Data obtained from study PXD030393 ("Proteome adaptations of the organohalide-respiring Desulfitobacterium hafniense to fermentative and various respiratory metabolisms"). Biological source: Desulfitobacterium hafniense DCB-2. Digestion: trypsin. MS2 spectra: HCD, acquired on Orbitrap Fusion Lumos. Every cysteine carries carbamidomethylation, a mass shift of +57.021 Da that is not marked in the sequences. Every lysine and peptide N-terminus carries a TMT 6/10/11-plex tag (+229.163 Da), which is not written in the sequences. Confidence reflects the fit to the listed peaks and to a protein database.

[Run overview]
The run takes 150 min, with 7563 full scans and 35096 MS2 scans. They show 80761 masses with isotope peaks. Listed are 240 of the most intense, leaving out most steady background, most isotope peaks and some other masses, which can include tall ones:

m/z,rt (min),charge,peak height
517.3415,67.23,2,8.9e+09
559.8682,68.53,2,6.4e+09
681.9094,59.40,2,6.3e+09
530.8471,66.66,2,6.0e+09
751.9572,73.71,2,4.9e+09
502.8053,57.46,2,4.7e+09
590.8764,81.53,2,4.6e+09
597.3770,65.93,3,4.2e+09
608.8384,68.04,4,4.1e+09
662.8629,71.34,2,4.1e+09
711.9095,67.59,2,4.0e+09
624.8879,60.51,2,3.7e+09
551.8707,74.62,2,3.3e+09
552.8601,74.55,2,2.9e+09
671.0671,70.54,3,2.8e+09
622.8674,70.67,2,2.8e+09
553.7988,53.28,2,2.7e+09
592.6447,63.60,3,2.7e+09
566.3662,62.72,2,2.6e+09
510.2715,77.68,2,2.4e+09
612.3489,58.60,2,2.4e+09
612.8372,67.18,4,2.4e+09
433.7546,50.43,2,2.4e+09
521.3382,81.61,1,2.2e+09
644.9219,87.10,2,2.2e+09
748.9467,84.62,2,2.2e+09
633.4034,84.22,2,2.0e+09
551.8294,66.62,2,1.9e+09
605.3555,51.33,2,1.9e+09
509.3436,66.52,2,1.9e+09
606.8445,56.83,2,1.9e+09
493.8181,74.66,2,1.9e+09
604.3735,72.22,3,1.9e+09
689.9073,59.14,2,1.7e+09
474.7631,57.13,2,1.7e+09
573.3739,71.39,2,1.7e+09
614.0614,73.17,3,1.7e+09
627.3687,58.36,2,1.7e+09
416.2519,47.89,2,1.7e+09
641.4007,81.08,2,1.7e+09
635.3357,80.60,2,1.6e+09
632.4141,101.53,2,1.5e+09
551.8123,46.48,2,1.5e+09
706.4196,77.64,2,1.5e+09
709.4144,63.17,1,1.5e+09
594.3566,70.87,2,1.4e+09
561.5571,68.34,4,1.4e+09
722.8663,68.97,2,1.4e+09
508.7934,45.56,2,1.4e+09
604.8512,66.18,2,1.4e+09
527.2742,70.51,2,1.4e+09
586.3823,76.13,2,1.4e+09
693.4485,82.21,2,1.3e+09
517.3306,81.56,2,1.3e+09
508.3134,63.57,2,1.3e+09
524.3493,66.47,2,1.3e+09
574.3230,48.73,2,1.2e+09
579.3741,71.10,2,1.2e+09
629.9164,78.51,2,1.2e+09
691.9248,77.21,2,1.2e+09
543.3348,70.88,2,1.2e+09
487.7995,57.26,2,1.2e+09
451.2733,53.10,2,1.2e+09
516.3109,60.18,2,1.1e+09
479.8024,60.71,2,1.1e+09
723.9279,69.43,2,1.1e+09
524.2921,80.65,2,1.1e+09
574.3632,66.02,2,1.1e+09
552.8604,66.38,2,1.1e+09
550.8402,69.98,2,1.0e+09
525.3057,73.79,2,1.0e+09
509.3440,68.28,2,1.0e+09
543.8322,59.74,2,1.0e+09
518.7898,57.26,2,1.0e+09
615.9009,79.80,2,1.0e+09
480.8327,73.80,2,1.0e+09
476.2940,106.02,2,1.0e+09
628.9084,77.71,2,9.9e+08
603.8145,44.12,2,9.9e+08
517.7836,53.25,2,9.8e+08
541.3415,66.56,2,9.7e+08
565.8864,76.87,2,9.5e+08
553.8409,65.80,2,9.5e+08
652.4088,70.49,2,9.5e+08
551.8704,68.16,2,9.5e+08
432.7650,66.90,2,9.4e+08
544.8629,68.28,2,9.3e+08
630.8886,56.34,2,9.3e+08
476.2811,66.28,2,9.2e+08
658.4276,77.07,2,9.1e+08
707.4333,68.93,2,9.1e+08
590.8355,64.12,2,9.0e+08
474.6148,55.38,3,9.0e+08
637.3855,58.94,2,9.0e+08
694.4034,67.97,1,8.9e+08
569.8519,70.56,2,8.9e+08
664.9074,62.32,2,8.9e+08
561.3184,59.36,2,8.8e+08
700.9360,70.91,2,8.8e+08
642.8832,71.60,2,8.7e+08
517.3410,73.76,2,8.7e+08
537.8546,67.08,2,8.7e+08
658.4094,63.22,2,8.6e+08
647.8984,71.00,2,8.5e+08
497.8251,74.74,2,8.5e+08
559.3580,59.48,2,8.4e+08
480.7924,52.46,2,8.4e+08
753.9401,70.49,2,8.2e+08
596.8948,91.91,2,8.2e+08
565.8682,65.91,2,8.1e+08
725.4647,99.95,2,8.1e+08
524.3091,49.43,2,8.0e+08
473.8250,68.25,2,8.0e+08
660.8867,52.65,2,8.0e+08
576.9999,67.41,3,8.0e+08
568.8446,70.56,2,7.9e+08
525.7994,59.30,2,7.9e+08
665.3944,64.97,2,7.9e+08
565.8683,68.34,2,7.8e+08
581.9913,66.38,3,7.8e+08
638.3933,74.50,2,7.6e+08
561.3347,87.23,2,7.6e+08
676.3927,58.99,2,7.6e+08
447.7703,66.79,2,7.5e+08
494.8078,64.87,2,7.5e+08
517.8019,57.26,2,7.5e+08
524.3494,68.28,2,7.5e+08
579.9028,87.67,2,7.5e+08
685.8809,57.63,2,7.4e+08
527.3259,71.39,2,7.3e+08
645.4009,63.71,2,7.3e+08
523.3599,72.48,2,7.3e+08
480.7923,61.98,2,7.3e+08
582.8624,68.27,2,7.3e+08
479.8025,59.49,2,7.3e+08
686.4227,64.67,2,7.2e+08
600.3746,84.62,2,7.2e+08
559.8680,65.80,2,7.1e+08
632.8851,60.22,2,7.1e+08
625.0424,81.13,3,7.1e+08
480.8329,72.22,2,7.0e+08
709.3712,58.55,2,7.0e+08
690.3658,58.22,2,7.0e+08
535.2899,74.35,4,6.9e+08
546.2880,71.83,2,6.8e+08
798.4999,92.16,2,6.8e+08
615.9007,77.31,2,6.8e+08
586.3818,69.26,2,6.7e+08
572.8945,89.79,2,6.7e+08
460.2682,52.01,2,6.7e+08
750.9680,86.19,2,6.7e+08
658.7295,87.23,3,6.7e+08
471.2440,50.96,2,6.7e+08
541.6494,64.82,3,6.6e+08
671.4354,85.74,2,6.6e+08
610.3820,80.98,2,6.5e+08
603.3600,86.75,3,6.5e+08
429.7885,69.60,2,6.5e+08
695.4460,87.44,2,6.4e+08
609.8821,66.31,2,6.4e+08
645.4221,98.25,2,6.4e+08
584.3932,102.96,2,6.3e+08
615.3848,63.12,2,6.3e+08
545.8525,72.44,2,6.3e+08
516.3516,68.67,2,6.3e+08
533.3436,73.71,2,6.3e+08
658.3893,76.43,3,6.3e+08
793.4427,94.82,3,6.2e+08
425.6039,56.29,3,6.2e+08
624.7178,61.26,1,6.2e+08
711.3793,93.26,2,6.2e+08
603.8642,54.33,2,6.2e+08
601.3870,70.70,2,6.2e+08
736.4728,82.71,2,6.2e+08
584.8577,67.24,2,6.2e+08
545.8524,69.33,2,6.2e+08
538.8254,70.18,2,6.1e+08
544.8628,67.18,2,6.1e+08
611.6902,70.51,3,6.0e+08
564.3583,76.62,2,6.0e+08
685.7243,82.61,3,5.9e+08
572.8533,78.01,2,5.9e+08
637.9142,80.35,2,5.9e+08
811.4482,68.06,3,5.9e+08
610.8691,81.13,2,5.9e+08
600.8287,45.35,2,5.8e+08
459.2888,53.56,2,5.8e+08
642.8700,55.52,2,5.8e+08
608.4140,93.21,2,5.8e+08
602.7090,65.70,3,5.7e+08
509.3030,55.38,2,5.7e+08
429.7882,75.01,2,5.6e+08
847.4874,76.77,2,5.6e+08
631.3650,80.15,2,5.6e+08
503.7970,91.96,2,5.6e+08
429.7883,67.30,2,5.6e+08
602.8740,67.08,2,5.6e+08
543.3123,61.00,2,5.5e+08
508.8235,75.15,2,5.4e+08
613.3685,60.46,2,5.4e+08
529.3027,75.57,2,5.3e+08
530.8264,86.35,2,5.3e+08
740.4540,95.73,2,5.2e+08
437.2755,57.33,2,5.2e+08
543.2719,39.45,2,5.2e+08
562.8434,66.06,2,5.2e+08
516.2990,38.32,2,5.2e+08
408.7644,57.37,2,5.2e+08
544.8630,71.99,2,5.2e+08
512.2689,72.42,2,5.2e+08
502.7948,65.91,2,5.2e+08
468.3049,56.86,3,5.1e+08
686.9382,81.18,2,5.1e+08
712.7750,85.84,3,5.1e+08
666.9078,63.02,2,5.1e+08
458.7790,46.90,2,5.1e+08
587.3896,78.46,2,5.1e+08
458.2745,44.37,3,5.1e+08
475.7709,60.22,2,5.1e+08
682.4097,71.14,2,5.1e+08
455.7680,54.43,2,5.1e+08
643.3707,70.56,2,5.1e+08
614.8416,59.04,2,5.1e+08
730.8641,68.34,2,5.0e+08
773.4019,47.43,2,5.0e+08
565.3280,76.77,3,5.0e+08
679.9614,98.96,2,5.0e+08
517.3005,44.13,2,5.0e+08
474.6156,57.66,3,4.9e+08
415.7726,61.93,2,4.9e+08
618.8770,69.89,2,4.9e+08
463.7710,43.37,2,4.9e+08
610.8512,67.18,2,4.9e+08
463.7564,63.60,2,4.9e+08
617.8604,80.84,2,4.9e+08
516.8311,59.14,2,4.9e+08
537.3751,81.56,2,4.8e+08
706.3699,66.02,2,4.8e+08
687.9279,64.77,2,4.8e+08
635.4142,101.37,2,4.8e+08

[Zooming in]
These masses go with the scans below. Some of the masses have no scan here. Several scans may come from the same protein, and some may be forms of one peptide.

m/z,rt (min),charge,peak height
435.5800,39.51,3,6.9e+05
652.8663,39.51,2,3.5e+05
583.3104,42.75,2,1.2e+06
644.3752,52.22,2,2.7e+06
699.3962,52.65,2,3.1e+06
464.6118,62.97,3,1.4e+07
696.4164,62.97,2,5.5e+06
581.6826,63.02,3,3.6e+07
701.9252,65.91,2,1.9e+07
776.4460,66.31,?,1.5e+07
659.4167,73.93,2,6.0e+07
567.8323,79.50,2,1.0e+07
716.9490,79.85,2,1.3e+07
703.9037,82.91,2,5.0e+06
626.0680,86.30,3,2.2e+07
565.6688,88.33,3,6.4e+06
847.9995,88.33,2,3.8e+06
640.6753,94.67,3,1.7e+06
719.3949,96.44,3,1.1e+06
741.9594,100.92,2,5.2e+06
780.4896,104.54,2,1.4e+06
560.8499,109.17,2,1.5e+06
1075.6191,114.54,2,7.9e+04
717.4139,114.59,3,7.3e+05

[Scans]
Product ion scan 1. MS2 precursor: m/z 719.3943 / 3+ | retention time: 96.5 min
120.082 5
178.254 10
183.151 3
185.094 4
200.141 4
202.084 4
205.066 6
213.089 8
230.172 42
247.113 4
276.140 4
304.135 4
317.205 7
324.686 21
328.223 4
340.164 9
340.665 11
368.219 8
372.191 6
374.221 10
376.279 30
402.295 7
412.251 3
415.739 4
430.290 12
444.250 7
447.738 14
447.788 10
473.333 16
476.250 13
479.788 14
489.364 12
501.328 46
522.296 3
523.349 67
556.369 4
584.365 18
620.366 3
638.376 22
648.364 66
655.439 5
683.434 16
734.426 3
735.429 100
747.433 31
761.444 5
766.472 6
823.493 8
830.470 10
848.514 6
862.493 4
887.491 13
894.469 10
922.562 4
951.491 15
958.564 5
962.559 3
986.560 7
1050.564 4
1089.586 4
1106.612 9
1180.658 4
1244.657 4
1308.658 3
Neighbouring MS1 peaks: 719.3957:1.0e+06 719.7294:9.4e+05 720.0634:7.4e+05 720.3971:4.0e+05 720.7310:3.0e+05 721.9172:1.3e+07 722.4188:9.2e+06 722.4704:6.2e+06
Possible identities:
* SIAM[+15.9949]VM[+15.9949]GVGSNLPDFK, 0.99
Peak annotations:
| m/z | ion |
|---|---|
| 120.082 | imm F |
| 185.094 | int. PD-CO |
| 202.084 | int. SN |
| 205.066 | int. M[+15.9949]G |
| 213.089 | int. PD |
| 230.172 | intact tag |
| 247.113 | int. M[+15.9949]V |
| 304.135 | int. VM[+15.9949]G |
| 317.205 | b1 |
| 368.219 | y4++ |
| 372.191 | int. GSNL |
| 376.279 | y1 |
| 402.295 | a2 |
| 430.290 | b2 |
| 473.333 | a3 |
| 501.328 | b3 |
| 523.349 | y2 |
| 584.365 | b4-CH4SO |
| 620.366 | y3-H2O |
| 638.376 | y3 |
| 648.364 | b4 |
| 683.434 | b5-CH4SO |
| 735.429 | y4 |
| 747.433 | b5 |
| 830.470 | b6-CH4SO |
| 848.514 | y5 |
| 887.491 | b7-CH4SO |
| 894.469 | b6 |
| 951.491 | b7 |
| 962.559 | y6 |
| 986.560 | b8-CH4SO |
| 1050.564 | b8 |
| 1089.586 | y8-NH3 |
| 1106.612 | y8 |
| 1244.657 | b11-CH4SO |
| 1308.658 | b11 |

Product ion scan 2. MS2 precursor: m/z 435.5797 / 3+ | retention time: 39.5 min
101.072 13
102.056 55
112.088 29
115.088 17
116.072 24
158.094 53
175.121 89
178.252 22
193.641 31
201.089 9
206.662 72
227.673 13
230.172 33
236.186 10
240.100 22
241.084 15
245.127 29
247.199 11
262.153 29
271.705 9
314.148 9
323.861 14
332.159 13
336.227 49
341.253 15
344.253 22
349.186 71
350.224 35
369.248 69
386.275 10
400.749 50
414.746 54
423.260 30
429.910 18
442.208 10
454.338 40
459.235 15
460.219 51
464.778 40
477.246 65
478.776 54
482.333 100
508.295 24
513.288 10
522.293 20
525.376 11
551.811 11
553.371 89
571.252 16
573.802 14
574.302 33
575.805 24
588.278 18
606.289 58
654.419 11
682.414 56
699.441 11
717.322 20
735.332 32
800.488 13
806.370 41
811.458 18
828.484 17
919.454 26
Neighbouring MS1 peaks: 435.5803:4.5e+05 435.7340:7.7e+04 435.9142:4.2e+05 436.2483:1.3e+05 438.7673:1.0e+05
Possible identities:
* RIAEEQSSR, 0.99
Peak annotations:
| m/z | ion |
|---|---|
| 101.072 | imm Q |
| 102.056 | imm E |
| 112.088 | imm R-NH3 |
| 158.094 | y1-NH3 |
| 175.121 | y1 |
| 193.641 | b1++ |
| 201.089 | int. AE |
| 230.172 | intact tag |
| 245.127 | y2-NH3 |
| 262.153 | y2 |
| 332.159 | y3-NH3 |
| 349.186 | y3 |
| 350.224 | b4++ |
| 386.275 | b1 |
| 414.746 | b5++ |
| 459.235 | y4-H2O |
| 460.219 | y4-NH3 |
| 477.246 | y4 |
| 478.776 | b6++ |
| 482.333 | b2-NH3 |
| 513.288 | b7-H2O++ |
| 522.293 | b7++ |
| 553.371 | b3-NH3 |
| 588.278 | y5-H2O |
| 606.289 | y5 |
| 682.414 | b4-NH3 |
| 699.441 | b4 |
| 717.322 | y6-H2O |
| 735.332 | y6 |
| 800.488 | a5 |
| 806.370 | y7 |
| 811.458 | b5-NH3 |
| 828.484 | b5 |
| 919.454 | y8 |

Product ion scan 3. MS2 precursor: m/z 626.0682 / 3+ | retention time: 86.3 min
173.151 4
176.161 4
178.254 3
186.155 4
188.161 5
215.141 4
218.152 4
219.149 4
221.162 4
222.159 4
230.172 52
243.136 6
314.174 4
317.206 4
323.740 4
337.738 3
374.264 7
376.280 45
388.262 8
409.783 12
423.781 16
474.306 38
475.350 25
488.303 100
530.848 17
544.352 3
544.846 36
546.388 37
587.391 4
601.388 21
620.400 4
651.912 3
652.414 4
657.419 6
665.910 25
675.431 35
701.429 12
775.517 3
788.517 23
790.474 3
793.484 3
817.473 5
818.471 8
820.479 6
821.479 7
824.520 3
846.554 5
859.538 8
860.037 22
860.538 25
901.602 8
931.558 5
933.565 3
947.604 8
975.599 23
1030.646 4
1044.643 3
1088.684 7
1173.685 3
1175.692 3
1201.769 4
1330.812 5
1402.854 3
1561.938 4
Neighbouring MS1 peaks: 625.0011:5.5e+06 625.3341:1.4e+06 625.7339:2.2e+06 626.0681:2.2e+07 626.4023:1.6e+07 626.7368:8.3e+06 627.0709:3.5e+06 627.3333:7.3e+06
Possible identities:
* SKTAEILEAVK, 0.99
Peak annotations:
| m/z | ion |
|---|---|
| 215.141 | int. EI-CO |
| 230.172 | intact tag |
| 243.136 | int. EI |
| 314.174 | int. AEI |
| 317.206 | b1 |
| 337.738 | b2++ |
| 376.280 | y1 |
| 388.262 | b3++ |
| 423.781 | b4++ |
| 475.350 | y2 |
| 488.303 | b5++ |
| 544.846 | b6++ |
| 546.388 | y3 |
| 601.388 | b7++ |
| 620.400 | p-NH3+++ |
| 657.419 | y4-H2O |
| 665.910 | b8++ |
| 675.431 | y4 |
| 701.429 | b9++ |
| 775.517 | b3 |
| 788.517 | y5 |
| 846.554 | b4 |
| 901.602 | y6 |
| 947.604 | a5 |
| 975.599 | b5 |
| 1030.646 | y7 |
| 1088.684 | b6 |
| 1201.769 | b7 |
| 1330.812 | b8 |

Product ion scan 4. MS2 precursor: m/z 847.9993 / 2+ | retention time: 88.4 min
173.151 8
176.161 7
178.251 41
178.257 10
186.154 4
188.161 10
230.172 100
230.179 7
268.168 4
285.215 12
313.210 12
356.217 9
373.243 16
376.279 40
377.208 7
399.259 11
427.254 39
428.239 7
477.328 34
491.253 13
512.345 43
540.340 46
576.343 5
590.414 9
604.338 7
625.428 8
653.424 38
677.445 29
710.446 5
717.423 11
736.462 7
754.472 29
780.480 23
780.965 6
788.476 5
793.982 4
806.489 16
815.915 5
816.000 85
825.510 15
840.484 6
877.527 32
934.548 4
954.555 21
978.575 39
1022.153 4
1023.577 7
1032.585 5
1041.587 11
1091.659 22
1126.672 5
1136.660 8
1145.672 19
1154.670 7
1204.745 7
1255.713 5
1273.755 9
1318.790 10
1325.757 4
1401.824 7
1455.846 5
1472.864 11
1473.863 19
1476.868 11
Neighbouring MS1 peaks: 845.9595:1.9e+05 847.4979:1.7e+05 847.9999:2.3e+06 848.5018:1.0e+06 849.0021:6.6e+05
Possible identities:
* M[+15.9949]NLLTAESLTK, 0.99
Peak annotations:
| m/z | ion |
|---|---|
| 230.172 | intact tag |
| 376.279 | y1 |
| 377.208 | b1 |
| 427.254 | b2-CH4SO |
| 477.328 | y2 |
| 491.253 | b2 |
| 540.340 | b3-CH4SO |
| 576.343 | a3 |
| 590.414 | y3 |
| 604.338 | b3 |
| 653.424 | b4-CH4SO |
| 677.445 | y4 |
| 717.423 | b4 |
| 754.472 | b5-CH4SO |
| 788.476 | y5-H2O |
| 806.489 | y5 |
| 816.000 | p-CH4SO++ |
| 825.510 | b6-CH4SO |
| 877.527 | y6 |
| 954.555 | b7-CH4SO |
| 978.575 | y7 |
| 1041.587 | b8-CH4SO |
| 1091.659 | y8 |
| 1154.670 | b9-CH4SO |
| 1204.745 | y9 |
| 1255.713 | b10-CH4SO |
| 1318.790 | y10 |

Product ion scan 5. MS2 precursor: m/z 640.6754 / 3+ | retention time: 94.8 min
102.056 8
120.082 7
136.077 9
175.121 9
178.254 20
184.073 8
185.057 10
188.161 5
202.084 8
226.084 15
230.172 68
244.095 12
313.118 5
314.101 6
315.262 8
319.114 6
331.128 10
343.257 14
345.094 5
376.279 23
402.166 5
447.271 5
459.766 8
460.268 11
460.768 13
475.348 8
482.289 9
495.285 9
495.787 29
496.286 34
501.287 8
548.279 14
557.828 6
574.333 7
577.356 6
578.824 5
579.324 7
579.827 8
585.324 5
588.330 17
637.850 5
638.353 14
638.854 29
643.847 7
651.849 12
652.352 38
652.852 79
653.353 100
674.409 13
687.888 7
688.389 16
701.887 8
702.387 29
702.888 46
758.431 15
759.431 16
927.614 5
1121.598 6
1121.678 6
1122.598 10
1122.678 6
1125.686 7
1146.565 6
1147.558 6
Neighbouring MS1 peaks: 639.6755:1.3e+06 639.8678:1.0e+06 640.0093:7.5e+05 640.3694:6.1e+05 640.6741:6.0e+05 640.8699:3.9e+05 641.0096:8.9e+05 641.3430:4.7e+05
Possible identities: unidentified

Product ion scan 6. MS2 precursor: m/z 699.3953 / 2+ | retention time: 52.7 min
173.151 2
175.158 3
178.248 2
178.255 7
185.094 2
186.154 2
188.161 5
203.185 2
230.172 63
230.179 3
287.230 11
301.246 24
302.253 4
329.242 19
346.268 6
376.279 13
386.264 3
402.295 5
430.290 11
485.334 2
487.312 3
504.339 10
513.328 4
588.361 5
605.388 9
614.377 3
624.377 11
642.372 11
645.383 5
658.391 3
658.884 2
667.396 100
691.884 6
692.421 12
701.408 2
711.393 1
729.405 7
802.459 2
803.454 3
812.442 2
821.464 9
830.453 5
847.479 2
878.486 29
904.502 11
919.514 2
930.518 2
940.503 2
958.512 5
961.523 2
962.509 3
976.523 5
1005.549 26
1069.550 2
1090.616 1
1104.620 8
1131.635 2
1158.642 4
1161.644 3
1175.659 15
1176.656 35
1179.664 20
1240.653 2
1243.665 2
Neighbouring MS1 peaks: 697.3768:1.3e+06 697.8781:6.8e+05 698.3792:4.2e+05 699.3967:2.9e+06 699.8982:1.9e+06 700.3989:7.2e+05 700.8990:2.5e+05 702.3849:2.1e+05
Possible identities:
* VTM[+15.9949]ESTQK, 0.99
Peak annotations:
| m/z | ion |
|---|---|
| 230.172 | intact tag |
| 301.246 | a1 |
| 329.242 | b1 |
| 376.279 | y1 |
| 402.295 | a2 |
| 430.290 | b2 |
| 487.312 | y2-NH3 |
| 504.339 | y2 |
| 513.328 | b3-CH4SO |
| 588.361 | y3-NH3 |
| 605.388 | y3 |
| 642.372 | b4-CH4SO |
| 667.396 | p-CH4SO++ |
| 692.421 | y4 |
| 729.405 | b5-CH4SO |
| 803.454 | y5-H2O |
| 821.464 | y5 |
| 830.453 | b6-CH4SO |
| 904.502 | y6-CH4SO |
| 958.512 | b7-CH4SO |
| 1005.549 | y7-CH4SO |
| 1069.550 | y7 |

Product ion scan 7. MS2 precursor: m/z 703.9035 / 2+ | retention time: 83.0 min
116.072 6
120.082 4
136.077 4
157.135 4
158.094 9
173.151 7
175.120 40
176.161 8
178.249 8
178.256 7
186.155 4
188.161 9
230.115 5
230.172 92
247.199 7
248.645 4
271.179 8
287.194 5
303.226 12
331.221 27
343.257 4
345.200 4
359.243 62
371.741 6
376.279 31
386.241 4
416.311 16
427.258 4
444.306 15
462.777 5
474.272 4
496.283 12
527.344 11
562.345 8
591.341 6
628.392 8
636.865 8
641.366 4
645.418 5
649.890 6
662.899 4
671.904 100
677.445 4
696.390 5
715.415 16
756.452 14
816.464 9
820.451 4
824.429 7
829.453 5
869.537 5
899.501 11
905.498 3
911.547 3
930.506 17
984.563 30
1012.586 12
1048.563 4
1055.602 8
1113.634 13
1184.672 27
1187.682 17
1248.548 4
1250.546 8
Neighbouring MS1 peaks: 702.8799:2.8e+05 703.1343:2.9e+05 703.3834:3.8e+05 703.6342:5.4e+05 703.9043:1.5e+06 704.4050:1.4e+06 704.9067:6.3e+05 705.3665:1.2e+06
Possible identities:
* TLM[+15.9949]TQLDALR, 0.99
Peak annotations:
| m/z | ion |
|---|---|
| 158.094 | y1-NH3 |
| 175.120 | y1 |
| 230.172 | intact tag |
| 271.179 | y2-NH3 |
| 303.226 | a1 |
| 331.221 | b1 |
| 359.243 | y3 |
| 416.311 | a2 |
| 444.306 | b2 |
| 474.272 | y4 |
| 527.344 | b3-CH4SO |
| 591.341 | b3 |
| 628.392 | b4-CH4SO |
| 671.904 | p-CH4SO++ |
| 715.415 | y6 |
| 756.452 | b5-CH4SO |
| 816.464 | y7 |
| 820.451 | b5 |
| 869.537 | b6-CH4SO |
| 899.501 | y8-CH4SO |
| 984.563 | b7-CH4SO |
| 1012.586 | y9-CH4SO |
| 1048.563 | b7 |
| 1055.602 | b8-CH4SO |

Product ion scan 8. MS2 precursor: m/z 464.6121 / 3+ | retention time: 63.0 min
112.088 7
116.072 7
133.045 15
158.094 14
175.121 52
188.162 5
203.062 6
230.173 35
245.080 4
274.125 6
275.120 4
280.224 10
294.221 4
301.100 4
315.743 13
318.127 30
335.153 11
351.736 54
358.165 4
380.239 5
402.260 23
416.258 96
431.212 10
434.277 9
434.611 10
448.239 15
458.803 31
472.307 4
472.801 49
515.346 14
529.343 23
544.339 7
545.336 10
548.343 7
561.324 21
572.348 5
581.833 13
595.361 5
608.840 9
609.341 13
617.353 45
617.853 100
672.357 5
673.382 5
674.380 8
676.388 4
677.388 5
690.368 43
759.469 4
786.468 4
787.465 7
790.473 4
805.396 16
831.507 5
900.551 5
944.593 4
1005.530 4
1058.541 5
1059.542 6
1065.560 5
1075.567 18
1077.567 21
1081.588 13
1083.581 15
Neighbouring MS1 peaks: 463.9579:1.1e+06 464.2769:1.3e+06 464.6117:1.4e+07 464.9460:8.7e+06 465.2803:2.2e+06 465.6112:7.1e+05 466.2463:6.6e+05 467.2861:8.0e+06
Possible identities:
* KDEILCR, 0.99
Peak annotations:
| m/z | ion |
|---|---|
| 112.088 | imm R-NH3 |
| 133.045 | imm C(cam) |
| 158.094 | y1-NH3 |
| 175.121 | y1 |
| 230.173 | intact tag |
| 245.080 | int. DE |
| 274.125 | int. LC |
| 294.221 | b1++ |
| 318.127 | y2-NH3 |
| 335.153 | y2 |
| 351.736 | b2++ |
| 358.165 | int. DEI |
| 416.258 | b3++ |
| 431.212 | y3-NH3 |
| 448.239 | y3 |
| 472.801 | b4++ |
| 529.343 | b5++ |
| 561.324 | y4 |
| 672.357 | y5-H2O |
| 690.368 | y5 |
| 805.396 | y6 |
| 831.507 | b3 |
| 944.593 | b4 |

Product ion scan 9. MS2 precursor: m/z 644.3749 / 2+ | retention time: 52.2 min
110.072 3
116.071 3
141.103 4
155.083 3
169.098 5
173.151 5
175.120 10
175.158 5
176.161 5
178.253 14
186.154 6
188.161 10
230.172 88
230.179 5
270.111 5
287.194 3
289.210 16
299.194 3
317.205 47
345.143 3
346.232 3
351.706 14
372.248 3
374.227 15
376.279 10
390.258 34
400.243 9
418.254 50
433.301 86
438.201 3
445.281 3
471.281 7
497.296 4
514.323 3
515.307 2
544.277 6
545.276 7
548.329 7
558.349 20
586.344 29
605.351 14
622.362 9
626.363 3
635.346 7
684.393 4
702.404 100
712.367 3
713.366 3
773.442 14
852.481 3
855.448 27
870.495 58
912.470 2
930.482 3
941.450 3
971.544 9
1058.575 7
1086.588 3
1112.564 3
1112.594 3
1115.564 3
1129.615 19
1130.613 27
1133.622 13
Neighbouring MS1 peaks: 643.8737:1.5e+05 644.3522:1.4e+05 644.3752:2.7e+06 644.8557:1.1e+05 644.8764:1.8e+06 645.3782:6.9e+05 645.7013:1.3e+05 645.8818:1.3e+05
Possible identities:
* STPAPGDGK, 0.99
Peak annotations:
| m/z | ion |
|---|---|
| 141.103 | int. PA-CO |
| 155.083 | int. PG |
| 169.098 | int. PA |
| 230.172 | intact tag |
| 270.111 | int. PGD |
| 289.210 | a1 |
| 317.205 | b1 |
| 351.706 | y5++ |
| 376.279 | y1 |
| 390.258 | a2 |
| 400.243 | b2-H2O |
| 418.254 | b2 |
| 433.301 | y2 |
| 438.201 | int. PAPGD |
| 497.296 | b3-H2O |
| 515.307 | b3 |
| 548.329 | y3 |
| 558.349 | a4 |
| 586.344 | b4 |
| 605.351 | y4 |
| 684.393 | y5-H2O |
| 702.404 | y5 |
| 773.442 | y6 |
| 852.481 | y7-H2O |
| 855.448 | b7 |
| 870.495 | y7 |
| 912.470 | b8 |
| 971.544 | y8 |

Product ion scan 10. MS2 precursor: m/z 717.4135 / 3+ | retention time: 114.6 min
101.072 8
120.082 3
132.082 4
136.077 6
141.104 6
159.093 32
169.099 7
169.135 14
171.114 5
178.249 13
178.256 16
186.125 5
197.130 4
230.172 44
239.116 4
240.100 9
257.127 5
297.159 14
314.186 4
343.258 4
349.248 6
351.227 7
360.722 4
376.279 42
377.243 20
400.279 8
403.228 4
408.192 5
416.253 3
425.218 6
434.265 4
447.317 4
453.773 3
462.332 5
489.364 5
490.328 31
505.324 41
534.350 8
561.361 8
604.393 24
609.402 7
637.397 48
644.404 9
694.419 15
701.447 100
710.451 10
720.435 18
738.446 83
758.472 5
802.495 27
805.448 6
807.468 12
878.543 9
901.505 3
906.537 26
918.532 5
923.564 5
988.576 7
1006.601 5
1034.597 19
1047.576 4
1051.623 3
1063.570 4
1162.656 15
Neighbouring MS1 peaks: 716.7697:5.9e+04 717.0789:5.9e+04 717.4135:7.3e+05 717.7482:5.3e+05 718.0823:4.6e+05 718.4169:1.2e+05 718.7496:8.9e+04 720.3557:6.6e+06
Possible identities:
* FLFTPAQQWTPVEK, 0.99
Peak annotations:
| m/z | ion |
|---|---|
| 101.072 | imm Q |
| 120.082 | imm F |
| 141.104 | int. PA-CO |
| 159.093 | imm W |
| 169.099 | int. PA |
| 169.135 | int. PV-CO |
| 197.130 | int. PV |
| 230.172 | intact tag |
| 257.127 | int. QQ |
| 297.159 | int. PAQ |
| 349.248 | a1 |
| 351.227 | y4++ |
| 376.279 | y1 |
| 377.243 | b1 |
| 425.218 | int. PAQQ |
| 462.332 | a2 |
| 490.328 | b2 |
| 505.324 | y2 |
| 604.393 | y3 |
| 609.402 | a3 |
| 637.397 | b3 |
| 701.447 | y4 |
| 710.451 | a4 |
| 720.435 | b4-H2O |
| 738.446 | b4 |
| 802.495 | y5 |
| 878.543 | a6 |
| 906.537 | b6 |
| 988.576 | y6 |
| 1006.601 | a7 |
| 1034.597 | b7 |
| 1162.656 | b8 |

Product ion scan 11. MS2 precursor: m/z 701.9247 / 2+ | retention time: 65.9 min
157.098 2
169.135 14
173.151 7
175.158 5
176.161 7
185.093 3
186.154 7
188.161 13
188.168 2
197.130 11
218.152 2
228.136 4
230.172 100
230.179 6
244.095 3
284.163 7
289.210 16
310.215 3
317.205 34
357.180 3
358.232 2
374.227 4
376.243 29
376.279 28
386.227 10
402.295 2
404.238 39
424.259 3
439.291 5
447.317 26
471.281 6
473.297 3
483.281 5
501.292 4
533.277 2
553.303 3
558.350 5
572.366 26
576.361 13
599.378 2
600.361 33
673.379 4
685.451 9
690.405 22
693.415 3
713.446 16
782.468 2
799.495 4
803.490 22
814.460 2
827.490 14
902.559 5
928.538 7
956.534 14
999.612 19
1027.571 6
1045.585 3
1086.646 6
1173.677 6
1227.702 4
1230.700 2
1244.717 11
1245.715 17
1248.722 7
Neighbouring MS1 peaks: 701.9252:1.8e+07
Possible identities:
* SSPVLNEAK, 0.99
Peak annotations:
| m/z | ion |
|---|---|
| 157.098 | int. SP-CO |
| 169.135 | int. PV-CO |
| 185.093 | int. SP |
| 197.130 | int. PV |
| 228.136 | int. LN |
| 230.172 | intact tag |
| 244.095 | int. NE |
| 284.163 | int. SPV |
| 289.210 | a1 |
| 310.215 | int. PVL |
| 317.205 | b1 |
| 357.180 | int. LNE |
| 376.243 | a2 |
| 376.279 | y1 |
| 386.227 | b2-H2O |
| 404.238 | b2 |
| 424.259 | int. PVLN |
| 447.317 | y2 |
| 473.297 | a3 |
| 483.281 | b3-H2O |
| 501.292 | b3 |
| 553.303 | int. PVLNE |
| 558.350 | y3-H2O |
| 572.366 | a4 |
| 576.361 | y3 |
| 600.361 | b4 |
| 673.379 | y4-NH3 |
| 685.451 | a5 |
| 690.405 | y4 |
| 693.415 | p-NH3++ |
| 713.446 | b5 |
| 799.495 | a6 |
| 803.490 | y5 |
| 827.490 | b6 |
| 902.559 | y6 |
| 928.538 | a7 |
| 956.534 | b7 |
| 999.612 | y7 |
| 1027.571 | b8 |
| 1086.646 | y8 |

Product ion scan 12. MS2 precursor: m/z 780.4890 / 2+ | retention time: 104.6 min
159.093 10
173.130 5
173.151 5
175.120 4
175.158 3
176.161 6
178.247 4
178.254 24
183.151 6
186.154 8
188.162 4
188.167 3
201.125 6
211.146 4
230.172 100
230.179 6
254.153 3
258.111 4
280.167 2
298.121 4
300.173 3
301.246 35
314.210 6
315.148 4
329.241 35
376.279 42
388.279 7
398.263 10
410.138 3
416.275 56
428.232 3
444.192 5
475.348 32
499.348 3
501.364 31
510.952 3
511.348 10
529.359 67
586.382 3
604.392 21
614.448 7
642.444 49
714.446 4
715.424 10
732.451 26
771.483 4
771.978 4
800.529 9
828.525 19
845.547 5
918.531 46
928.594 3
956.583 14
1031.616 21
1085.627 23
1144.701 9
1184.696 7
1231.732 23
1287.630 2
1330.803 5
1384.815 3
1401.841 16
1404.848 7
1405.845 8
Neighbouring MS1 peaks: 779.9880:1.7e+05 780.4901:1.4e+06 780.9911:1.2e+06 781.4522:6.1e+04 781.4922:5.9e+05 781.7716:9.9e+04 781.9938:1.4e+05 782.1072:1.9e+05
Possible identities:
* VSIIWQEVK, 0.99
Peak annotations:
| m/z | ion |
|---|---|
| 159.093 | imm W |
| 173.130 | int. SI-CO |
| 201.125 | int. SI |
| 230.172 | intact tag |
| 258.111 | int. QE |
| 300.173 | int. IW |
| 301.246 | a1 |
| 314.210 | int. SII |
| 315.148 | int. WQ |
| 329.241 | b1 |
| 376.279 | y1 |
| 388.279 | a2 |
| 398.263 | b2-H2O |
| 416.275 | b2 |
| 428.232 | int. IWQ |
| 444.192 | int. WQE |
| 475.348 | y2 |
| 501.364 | a3 |
| 511.348 | b3-H2O |
| 529.359 | b3 |
| 586.382 | y3-H2O |
| 604.392 | y3 |
| 614.448 | a4 |
| 642.444 | b4 |
| 714.446 | y4-H2O |
| 715.424 | y4-NH3 |
| 732.451 | y4 |
| 771.483 | p-H2O++ |
| 771.978 | p-NH3++ |
| 800.529 | a5 |
| 828.525 | b5 |
| 918.531 | y5 |
| 928.594 | a6 |
| 956.583 | b6 |
| 1031.616 | y6 |
| 1085.627 | b7 |
| 1144.701 | y7 |
| 1184.696 | b8 |
| 1231.732 | y8 |

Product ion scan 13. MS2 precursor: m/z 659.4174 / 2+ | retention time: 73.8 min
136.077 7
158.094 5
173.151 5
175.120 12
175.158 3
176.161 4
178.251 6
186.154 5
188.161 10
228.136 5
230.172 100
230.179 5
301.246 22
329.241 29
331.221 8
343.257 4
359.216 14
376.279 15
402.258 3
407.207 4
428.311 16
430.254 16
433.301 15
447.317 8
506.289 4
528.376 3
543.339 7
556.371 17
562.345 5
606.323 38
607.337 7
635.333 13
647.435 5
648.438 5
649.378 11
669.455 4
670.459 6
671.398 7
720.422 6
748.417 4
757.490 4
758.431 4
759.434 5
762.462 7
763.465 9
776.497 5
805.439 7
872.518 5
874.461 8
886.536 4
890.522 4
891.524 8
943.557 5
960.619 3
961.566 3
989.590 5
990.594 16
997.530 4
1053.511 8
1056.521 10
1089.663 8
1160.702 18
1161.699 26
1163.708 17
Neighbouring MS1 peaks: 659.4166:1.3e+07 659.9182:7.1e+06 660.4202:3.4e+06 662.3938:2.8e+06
Possible identities:
* VVQLSEGK, 0.99
Peak annotations:
| m/z | ion |
|---|---|
| 230.172 | intact tag |
| 301.246 | a1 |
| 329.241 | b1 |
| 376.279 | y1 |
| 428.311 | b2 |
| 433.301 | y2 |
| 528.376 | a3 |
| 556.371 | b3 |
| 562.345 | y3 |
| 649.378 | y4 |
| 669.455 | b4 |
| 762.462 | y5 |
| 872.518 | y6-H2O |
| 890.522 | y6 |
| 989.590 | y7 |

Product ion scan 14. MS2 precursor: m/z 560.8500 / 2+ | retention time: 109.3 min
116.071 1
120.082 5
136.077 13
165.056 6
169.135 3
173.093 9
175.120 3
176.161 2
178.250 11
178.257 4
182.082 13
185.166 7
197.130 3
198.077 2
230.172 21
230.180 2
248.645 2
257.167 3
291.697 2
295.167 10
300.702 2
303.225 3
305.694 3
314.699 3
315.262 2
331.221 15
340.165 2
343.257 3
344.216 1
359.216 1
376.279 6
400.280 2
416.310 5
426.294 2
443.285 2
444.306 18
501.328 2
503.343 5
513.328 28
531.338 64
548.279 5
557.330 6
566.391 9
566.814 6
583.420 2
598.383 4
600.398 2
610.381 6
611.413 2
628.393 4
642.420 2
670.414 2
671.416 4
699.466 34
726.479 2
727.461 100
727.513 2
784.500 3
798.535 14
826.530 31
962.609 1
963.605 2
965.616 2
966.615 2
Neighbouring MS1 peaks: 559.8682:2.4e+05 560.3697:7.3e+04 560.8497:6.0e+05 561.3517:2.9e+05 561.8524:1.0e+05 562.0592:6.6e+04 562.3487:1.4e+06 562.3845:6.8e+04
Possible identities:
* TLSPVVLY, 0.99
Peak annotations:
| m/z | ion |
|---|---|
| 136.077 | imm Y |
| 169.135 | int. PV-CO |
| 182.082 | y1 |
| 197.130 | int. PV |
| 230.172 | intact tag |
| 295.167 | y2 |
| 303.225 | a1 |
| 331.221 | b1 |
| 416.310 | a2 |
| 426.294 | b2-H2O |
| 444.306 | b2 |
| 503.343 | a3 |
| 513.328 | b3-H2O |
| 531.338 | b3 |
| 600.398 | a4 |
| 610.381 | b4-H2O |
| 628.393 | b4 |
| 699.466 | a5 |
| 727.461 | b5 |
| 798.535 | a6 |
| 826.530 | b6 |

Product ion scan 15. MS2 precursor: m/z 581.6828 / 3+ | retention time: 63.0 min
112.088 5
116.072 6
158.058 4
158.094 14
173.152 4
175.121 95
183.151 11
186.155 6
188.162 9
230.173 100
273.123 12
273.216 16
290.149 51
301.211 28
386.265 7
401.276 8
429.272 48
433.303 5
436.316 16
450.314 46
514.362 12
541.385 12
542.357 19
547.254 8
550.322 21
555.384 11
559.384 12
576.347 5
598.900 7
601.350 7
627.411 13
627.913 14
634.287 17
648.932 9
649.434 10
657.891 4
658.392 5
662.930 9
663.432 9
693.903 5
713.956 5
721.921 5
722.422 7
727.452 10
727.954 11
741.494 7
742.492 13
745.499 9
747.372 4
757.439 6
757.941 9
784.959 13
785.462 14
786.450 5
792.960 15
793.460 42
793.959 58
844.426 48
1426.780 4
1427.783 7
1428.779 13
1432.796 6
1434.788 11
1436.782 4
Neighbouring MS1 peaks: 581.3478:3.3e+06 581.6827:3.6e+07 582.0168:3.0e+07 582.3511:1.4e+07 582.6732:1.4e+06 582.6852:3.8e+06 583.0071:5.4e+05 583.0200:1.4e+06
Possible identities:
* AQIKPISGAEDR, 0.99
Peak annotations:
| m/z | ion |
|---|---|
| 112.088 | imm R-NH3 |
| 158.094 | y1-NH3 |
| 175.121 | y1 |
| 230.173 | intact tag |
| 273.123 | y2-NH3 |
| 273.216 | a1 |
| 290.149 | y2 |
| 301.211 | b1 |
| 401.276 | a2 |
| 429.272 | b2 |
| 450.314 | b4++ |
| 514.362 | a3 |
| 542.357 | b3 |
| 547.254 | y5 |
| 555.384 | b6++ |
| 598.900 | b7++ |
| 601.350 | y9++ |
| 627.411 | b8++ |
| 627.913 | b8++ isotope |
| 634.287 | y6 |
| 657.891 | y10++ |
| 658.392 | y10++ isotope |
| 662.930 | b9++ |
| 663.432 | b9++ isotope |
| 721.921 | y11++ |
| 722.422 | y11++ isotope |
| 727.452 | b10++ |
| 727.954 | b10++ isotope |
| 747.372 | y7 |
| 784.959 | b11++ |
| 785.462 | b11++ isotope |
| 844.426 | y8 |

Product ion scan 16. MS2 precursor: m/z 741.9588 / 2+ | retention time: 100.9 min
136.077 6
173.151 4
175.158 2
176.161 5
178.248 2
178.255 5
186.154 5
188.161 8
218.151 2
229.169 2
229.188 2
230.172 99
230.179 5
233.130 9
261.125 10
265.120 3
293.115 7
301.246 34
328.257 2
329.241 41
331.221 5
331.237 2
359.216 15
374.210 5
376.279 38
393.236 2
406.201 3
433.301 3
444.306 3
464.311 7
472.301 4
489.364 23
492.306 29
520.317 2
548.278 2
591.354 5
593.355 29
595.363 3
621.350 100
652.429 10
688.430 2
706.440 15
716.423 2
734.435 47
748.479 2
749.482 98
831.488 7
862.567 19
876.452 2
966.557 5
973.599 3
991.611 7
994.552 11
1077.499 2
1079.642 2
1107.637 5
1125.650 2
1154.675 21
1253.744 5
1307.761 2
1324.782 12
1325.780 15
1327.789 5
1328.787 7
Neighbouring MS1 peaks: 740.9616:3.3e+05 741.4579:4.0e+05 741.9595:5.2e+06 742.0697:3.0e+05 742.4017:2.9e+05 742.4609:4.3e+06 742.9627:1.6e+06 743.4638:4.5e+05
Possible identities:
* VYELPYLK, 0.99
Peak annotations:
| m/z | ion |
|---|---|
| 136.077 | imm Y |
| 230.172 | intact tag |
| 233.130 | int. PY-CO |
| 261.125 | int. PY |
| 265.120 | int. YE-CO |
| 293.115 | int. YE |
| 301.246 | a1 |
| 329.241 | b1 |
| 374.210 | int. LPY |
| 376.279 | y1 |
| 406.201 | int. YEL |
| 464.311 | a2 |
| 489.364 | y2 |
| 492.306 | b2 |
| 593.355 | a3 |
| 621.350 | b3 |
| 652.429 | y3 |
| 706.440 | a4 |
| 716.423 | b4-H2O |
| 734.435 | b4 |
| 749.482 | y4 |
| 831.488 | b5 |
| 862.567 | y5 |
| 966.557 | a6 |
| 973.599 | y6-H2O |
| 991.611 | y6 |
| 994.552 | b6 |
| 1079.642 | a7 |
| 1107.637 | b7 |
| 1154.675 | y7 |

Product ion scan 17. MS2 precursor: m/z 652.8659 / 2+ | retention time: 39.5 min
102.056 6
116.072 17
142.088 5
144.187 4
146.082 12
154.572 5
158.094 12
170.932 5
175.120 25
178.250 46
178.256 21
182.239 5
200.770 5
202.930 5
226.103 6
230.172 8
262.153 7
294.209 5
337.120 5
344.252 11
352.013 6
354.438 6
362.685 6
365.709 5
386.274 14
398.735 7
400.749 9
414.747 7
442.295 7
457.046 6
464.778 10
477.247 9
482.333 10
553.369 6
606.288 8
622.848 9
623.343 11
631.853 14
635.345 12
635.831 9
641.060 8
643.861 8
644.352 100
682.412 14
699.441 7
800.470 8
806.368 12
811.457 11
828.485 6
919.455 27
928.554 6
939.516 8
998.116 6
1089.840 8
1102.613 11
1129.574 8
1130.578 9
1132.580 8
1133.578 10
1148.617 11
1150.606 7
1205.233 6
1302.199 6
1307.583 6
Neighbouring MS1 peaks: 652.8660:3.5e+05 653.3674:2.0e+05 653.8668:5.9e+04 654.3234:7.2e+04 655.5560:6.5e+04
Same neutral mass as scan 2, at another charge and at about the same time. The peaks in common include that scan's b5, b5++, y1, y2, y4, y5, y7 and y8.
Possible identities:
* RIAEEQSSR, 0.99
Peak annotations:
| m/z | ion |
|---|---|
| 102.056 | imm E |
| 158.094 | y1-NH3 |
| 175.120 | y1 |
| 230.172 | intact tag |
| 262.153 | y2 |
| 386.274 | b1 |
| 414.747 | b5++ |
| 477.247 | y4 |
| 482.333 | b2-NH3 |
| 553.369 | b3-NH3 |
| 606.288 | y5 |
| 643.861 | p-H2O++ |
| 644.352 | p-NH3++ |
| 682.412 | b4-NH3 |
| 699.441 | b4 |
| 806.368 | y7 |
| 811.457 | b5-NH3 |
| 828.485 | b5 |
| 919.455 | y8 |
| 939.516 | b6-NH3 |

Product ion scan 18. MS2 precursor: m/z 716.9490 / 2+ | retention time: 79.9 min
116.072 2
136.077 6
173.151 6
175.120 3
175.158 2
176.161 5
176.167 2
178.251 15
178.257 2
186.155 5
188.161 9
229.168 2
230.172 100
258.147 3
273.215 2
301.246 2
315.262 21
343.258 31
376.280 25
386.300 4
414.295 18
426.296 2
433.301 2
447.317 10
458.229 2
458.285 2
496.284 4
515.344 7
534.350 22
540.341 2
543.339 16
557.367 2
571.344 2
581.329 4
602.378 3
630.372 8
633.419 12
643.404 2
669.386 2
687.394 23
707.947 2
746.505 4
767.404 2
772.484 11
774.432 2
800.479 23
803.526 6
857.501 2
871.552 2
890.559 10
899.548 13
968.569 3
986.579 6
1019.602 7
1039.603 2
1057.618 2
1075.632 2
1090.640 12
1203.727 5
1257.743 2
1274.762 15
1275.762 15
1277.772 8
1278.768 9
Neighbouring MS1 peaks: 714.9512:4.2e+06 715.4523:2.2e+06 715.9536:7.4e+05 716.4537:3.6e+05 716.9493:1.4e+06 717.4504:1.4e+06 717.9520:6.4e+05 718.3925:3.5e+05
Possible identities:
* LAESGLVSAK, 0.99
Peak annotations:
| m/z | ion |
|---|---|
| 230.172 | intact tag |
| 258.147 | int. SGL |
| 315.262 | a1 |
| 343.258 | b1 |
| 376.280 | y1 |
| 386.300 | a2 |
| 414.295 | b2 |
| 447.317 | y2 |
| 515.344 | a3 |
| 534.350 | y3 |
| 543.339 | b3 |
| 602.378 | a4 |
| 630.372 | b4 |
| 633.419 | y4 |
| 669.386 | b5-H2O |
| 687.394 | b5 |
| 707.947 | p-H2O++ |
| 746.505 | y5 |
| 772.484 | a6 |
| 800.479 | b6 |
| 803.526 | y6 |
| 871.552 | a7 |
| 890.559 | y7 |
| 899.548 | b7 |
| 968.569 | b8-H2O |
| 986.579 | b8 |
| 1019.602 | y8 |
| 1039.603 | b9-H2O |
| 1057.618 | b9 |
| 1090.640 | y9 |

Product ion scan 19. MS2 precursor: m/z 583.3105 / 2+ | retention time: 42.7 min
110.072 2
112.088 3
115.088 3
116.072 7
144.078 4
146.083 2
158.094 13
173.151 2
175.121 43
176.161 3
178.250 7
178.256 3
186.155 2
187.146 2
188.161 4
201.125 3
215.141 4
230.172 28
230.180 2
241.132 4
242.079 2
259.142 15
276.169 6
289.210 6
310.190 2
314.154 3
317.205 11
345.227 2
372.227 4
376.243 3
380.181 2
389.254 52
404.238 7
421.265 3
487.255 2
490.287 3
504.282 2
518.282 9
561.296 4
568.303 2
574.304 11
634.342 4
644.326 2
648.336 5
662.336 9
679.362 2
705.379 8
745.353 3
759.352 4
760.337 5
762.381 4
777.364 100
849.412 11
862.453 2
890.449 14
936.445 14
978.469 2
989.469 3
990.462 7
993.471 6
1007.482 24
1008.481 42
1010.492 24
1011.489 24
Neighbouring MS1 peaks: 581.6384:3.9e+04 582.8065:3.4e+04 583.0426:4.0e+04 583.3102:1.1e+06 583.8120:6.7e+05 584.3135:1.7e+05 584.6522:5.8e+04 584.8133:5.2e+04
Possible identities:
* SSNGSDLTR, 0.99
Peak annotations:
| m/z | ion |
|---|---|
| 112.088 | imm R-NH3 |
| 158.094 | y1-NH3 |
| 175.121 | y1 |
| 187.146 | int. LT-CO |
| 215.141 | int. LT |
| 230.172 | intact tag |
| 259.142 | y2-NH3 |
| 276.169 | y2 |
| 289.210 | a1 |
| 317.205 | b1 |
| 372.227 | y3-NH3 |
| 376.243 | a2 |
| 389.254 | y3 |
| 404.238 | b2 |
| 487.255 | y4-NH3 |
| 490.287 | a3 |
| 504.282 | y4 |
| 518.282 | b3 |
| 574.304 | p-H2O++ |
| 634.342 | a5 |
| 644.326 | b5-H2O |
| 648.336 | y6 |
| 662.336 | b5 |
| 745.353 | y7-NH3 |
| 759.352 | b6-H2O |
| 760.337 | b6-NH3 |
| 762.381 | y7 |
| 777.364 | b6 |
| 849.412 | y8 |
| 862.453 | a7 |
| 890.449 | b7 |

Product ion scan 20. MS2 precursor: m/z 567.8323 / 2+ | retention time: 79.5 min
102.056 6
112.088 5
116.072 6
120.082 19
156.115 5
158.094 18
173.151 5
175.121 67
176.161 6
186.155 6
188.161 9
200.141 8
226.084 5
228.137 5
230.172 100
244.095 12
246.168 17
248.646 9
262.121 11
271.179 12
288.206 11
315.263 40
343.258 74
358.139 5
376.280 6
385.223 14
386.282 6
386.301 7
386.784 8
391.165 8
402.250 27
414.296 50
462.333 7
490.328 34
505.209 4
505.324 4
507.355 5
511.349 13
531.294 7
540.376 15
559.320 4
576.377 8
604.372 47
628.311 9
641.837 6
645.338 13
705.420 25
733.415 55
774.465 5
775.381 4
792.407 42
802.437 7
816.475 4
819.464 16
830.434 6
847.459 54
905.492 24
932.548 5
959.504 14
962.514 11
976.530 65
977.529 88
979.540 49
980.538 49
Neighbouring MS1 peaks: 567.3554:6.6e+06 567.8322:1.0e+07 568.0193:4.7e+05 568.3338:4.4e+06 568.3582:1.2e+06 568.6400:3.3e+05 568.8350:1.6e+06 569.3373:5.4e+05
Possible identities:
* LFNENLR, 0.99
Peak annotations:
| m/z | ion |
|---|---|
| 102.056 | imm E |
| 112.088 | imm R-NH3 |
| 120.082 | imm F |
| 158.094 | y1-NH3 |
| 175.121 | y1 |
| 200.141 | int. NL-CO |
| 226.084 | int. NE-H2O |
| 228.137 | int. NL |
| 230.172 | intact tag |
| 244.095 | int. NE |
| 262.121 | int. FN |
| 271.179 | y2-NH3 |
| 288.206 | y2 |
| 315.263 | a1 |
| 343.258 | b1 |
| 358.139 | int. NEN |
| 385.223 | y3-NH3 |
| 391.165 | int. FNE |
| 402.250 | y3 |
| 462.333 | a2 |
| 490.328 | b2 |
| 505.209 | int. FNEN |
| 531.294 | y4 |
| 559.320 | p-NH3++ |
| 576.377 | a3 |
| 604.372 | b3 |
| 628.311 | y5-NH3 |
| 645.338 | y5 |
| 705.420 | a4 |
| 733.415 | b4 |
| 775.381 | y6-NH3 |
| 792.407 | y6 |
| 819.464 | a5 |
| 830.434 | b5-NH3 |
| 847.459 | b5 |

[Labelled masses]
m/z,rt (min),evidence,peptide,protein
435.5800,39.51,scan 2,RIAEEQSSR,ABC transporter related (B8G1I7)
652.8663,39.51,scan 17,RIAEEQSSR,ABC transporter related (B8G1I7)
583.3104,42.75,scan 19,SSNGSDLTR,Radical SAM domain protein (B8FTT8)
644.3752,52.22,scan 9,STPAPGDGK,Uncharacterized protein (B8FZZ7)
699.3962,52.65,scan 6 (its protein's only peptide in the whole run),VTM[+15.9949]ESTQK,"TRAP dicarboxylate transporter, DctP subunit (B8G1R2) (rests on one peptide)"
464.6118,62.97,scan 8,KDEILCR,Radical SAM domain protein (B8FTT8)
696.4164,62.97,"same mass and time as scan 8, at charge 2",KDEILCR,Radical SAM domain protein (B8FTT8)
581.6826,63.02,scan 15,AQIKPISGAEDR,Radical SAM domain protein (B8FTT8)
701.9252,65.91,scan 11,SSPVLNEAK,Uncharacterized protein (B8FZZ7)
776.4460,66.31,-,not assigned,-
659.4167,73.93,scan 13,VVQLSEGK,Uncharacterized protein (B8FZZ7)
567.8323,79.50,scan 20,LFNENLR,CRISPR-associated endoribonuclease (B8FSG8)
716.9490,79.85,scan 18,LAESGLVSAK,Flagellar hook-length control protein (B8FTP3)
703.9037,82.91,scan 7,TLM[+15.9949]TQLDALR,Flagellar hook-length control protein (B8FTP3)
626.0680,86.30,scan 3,SKTAEILEAVK,rplL
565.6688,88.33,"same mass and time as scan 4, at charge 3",M[+15.9949]NLLTAESLTK,ABC transporter related (B8G1I7)
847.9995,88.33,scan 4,M[+15.9949]NLLTAESLTK,ABC transporter related (B8G1I7)
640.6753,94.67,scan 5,not assigned,-
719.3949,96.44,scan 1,SIAM[+15.9949]VM[+15.9949]GVGSNLPDFK,Vitamin B12 dependent methionine synthase activation region (B8FSA6)
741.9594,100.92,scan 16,VYELPYLK,Nicotinate phosphoribosyltransferase (B8FWX4)
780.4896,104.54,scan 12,VSIIWQEVK,Vitamin B12 dependent methionine synthase activation region (B8FSA6)
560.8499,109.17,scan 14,TLSPVVLY,CRISPR-associated endoribonuclease (B8FSG8)
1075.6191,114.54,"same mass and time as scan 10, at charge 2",FLFTPAQQWTPVEK,ABC transporter related (B8G1I7)
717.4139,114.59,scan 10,FLFTPAQQWTPVEK,ABC transporter related (B8G1I7)

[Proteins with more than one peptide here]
- Scans 1 and 12: 2 peptides of Vitamin B12 dependent methionine synthase activation region (Dhaf_3878, B8FSA6). These scans cover residues 53-61 and 197-212 of its 236 residues.
- Scans 2, 4, 10 and 17: 3 peptides of ABC transporter related (Dhaf_3220, B8G1I7). These scans cover residues 1-11, 428-441 and 534-542 of its 653 residues.
- Scans 7 and 18: 2 peptides of Flagellar hook-length control protein (Dhaf_4126, B8FTP3). These scans cover residues 116-125 and 338-347 of its 541 residues.
- Scans 8, 15 and 19: 3 peptides of Radical SAM domain protein (Dhaf_4172, B8FTT8). These scans cover residues 2-13, 225-233 and 329-335 of its 338 residues.
- Scans 9, 11 and 13: 3 peptides of Uncharacterized protein (Dhaf_3035, B8FZZ7). These scans cover residues 355-363 and 409-425 of its 676 residues.
- Scans 14 and 20: 2 peptides of CRISPR-associated endoribonuclease (Dhaf_3942, B8FSG8). These scans cover residues 132-139 and 164-170 of its 246 residues.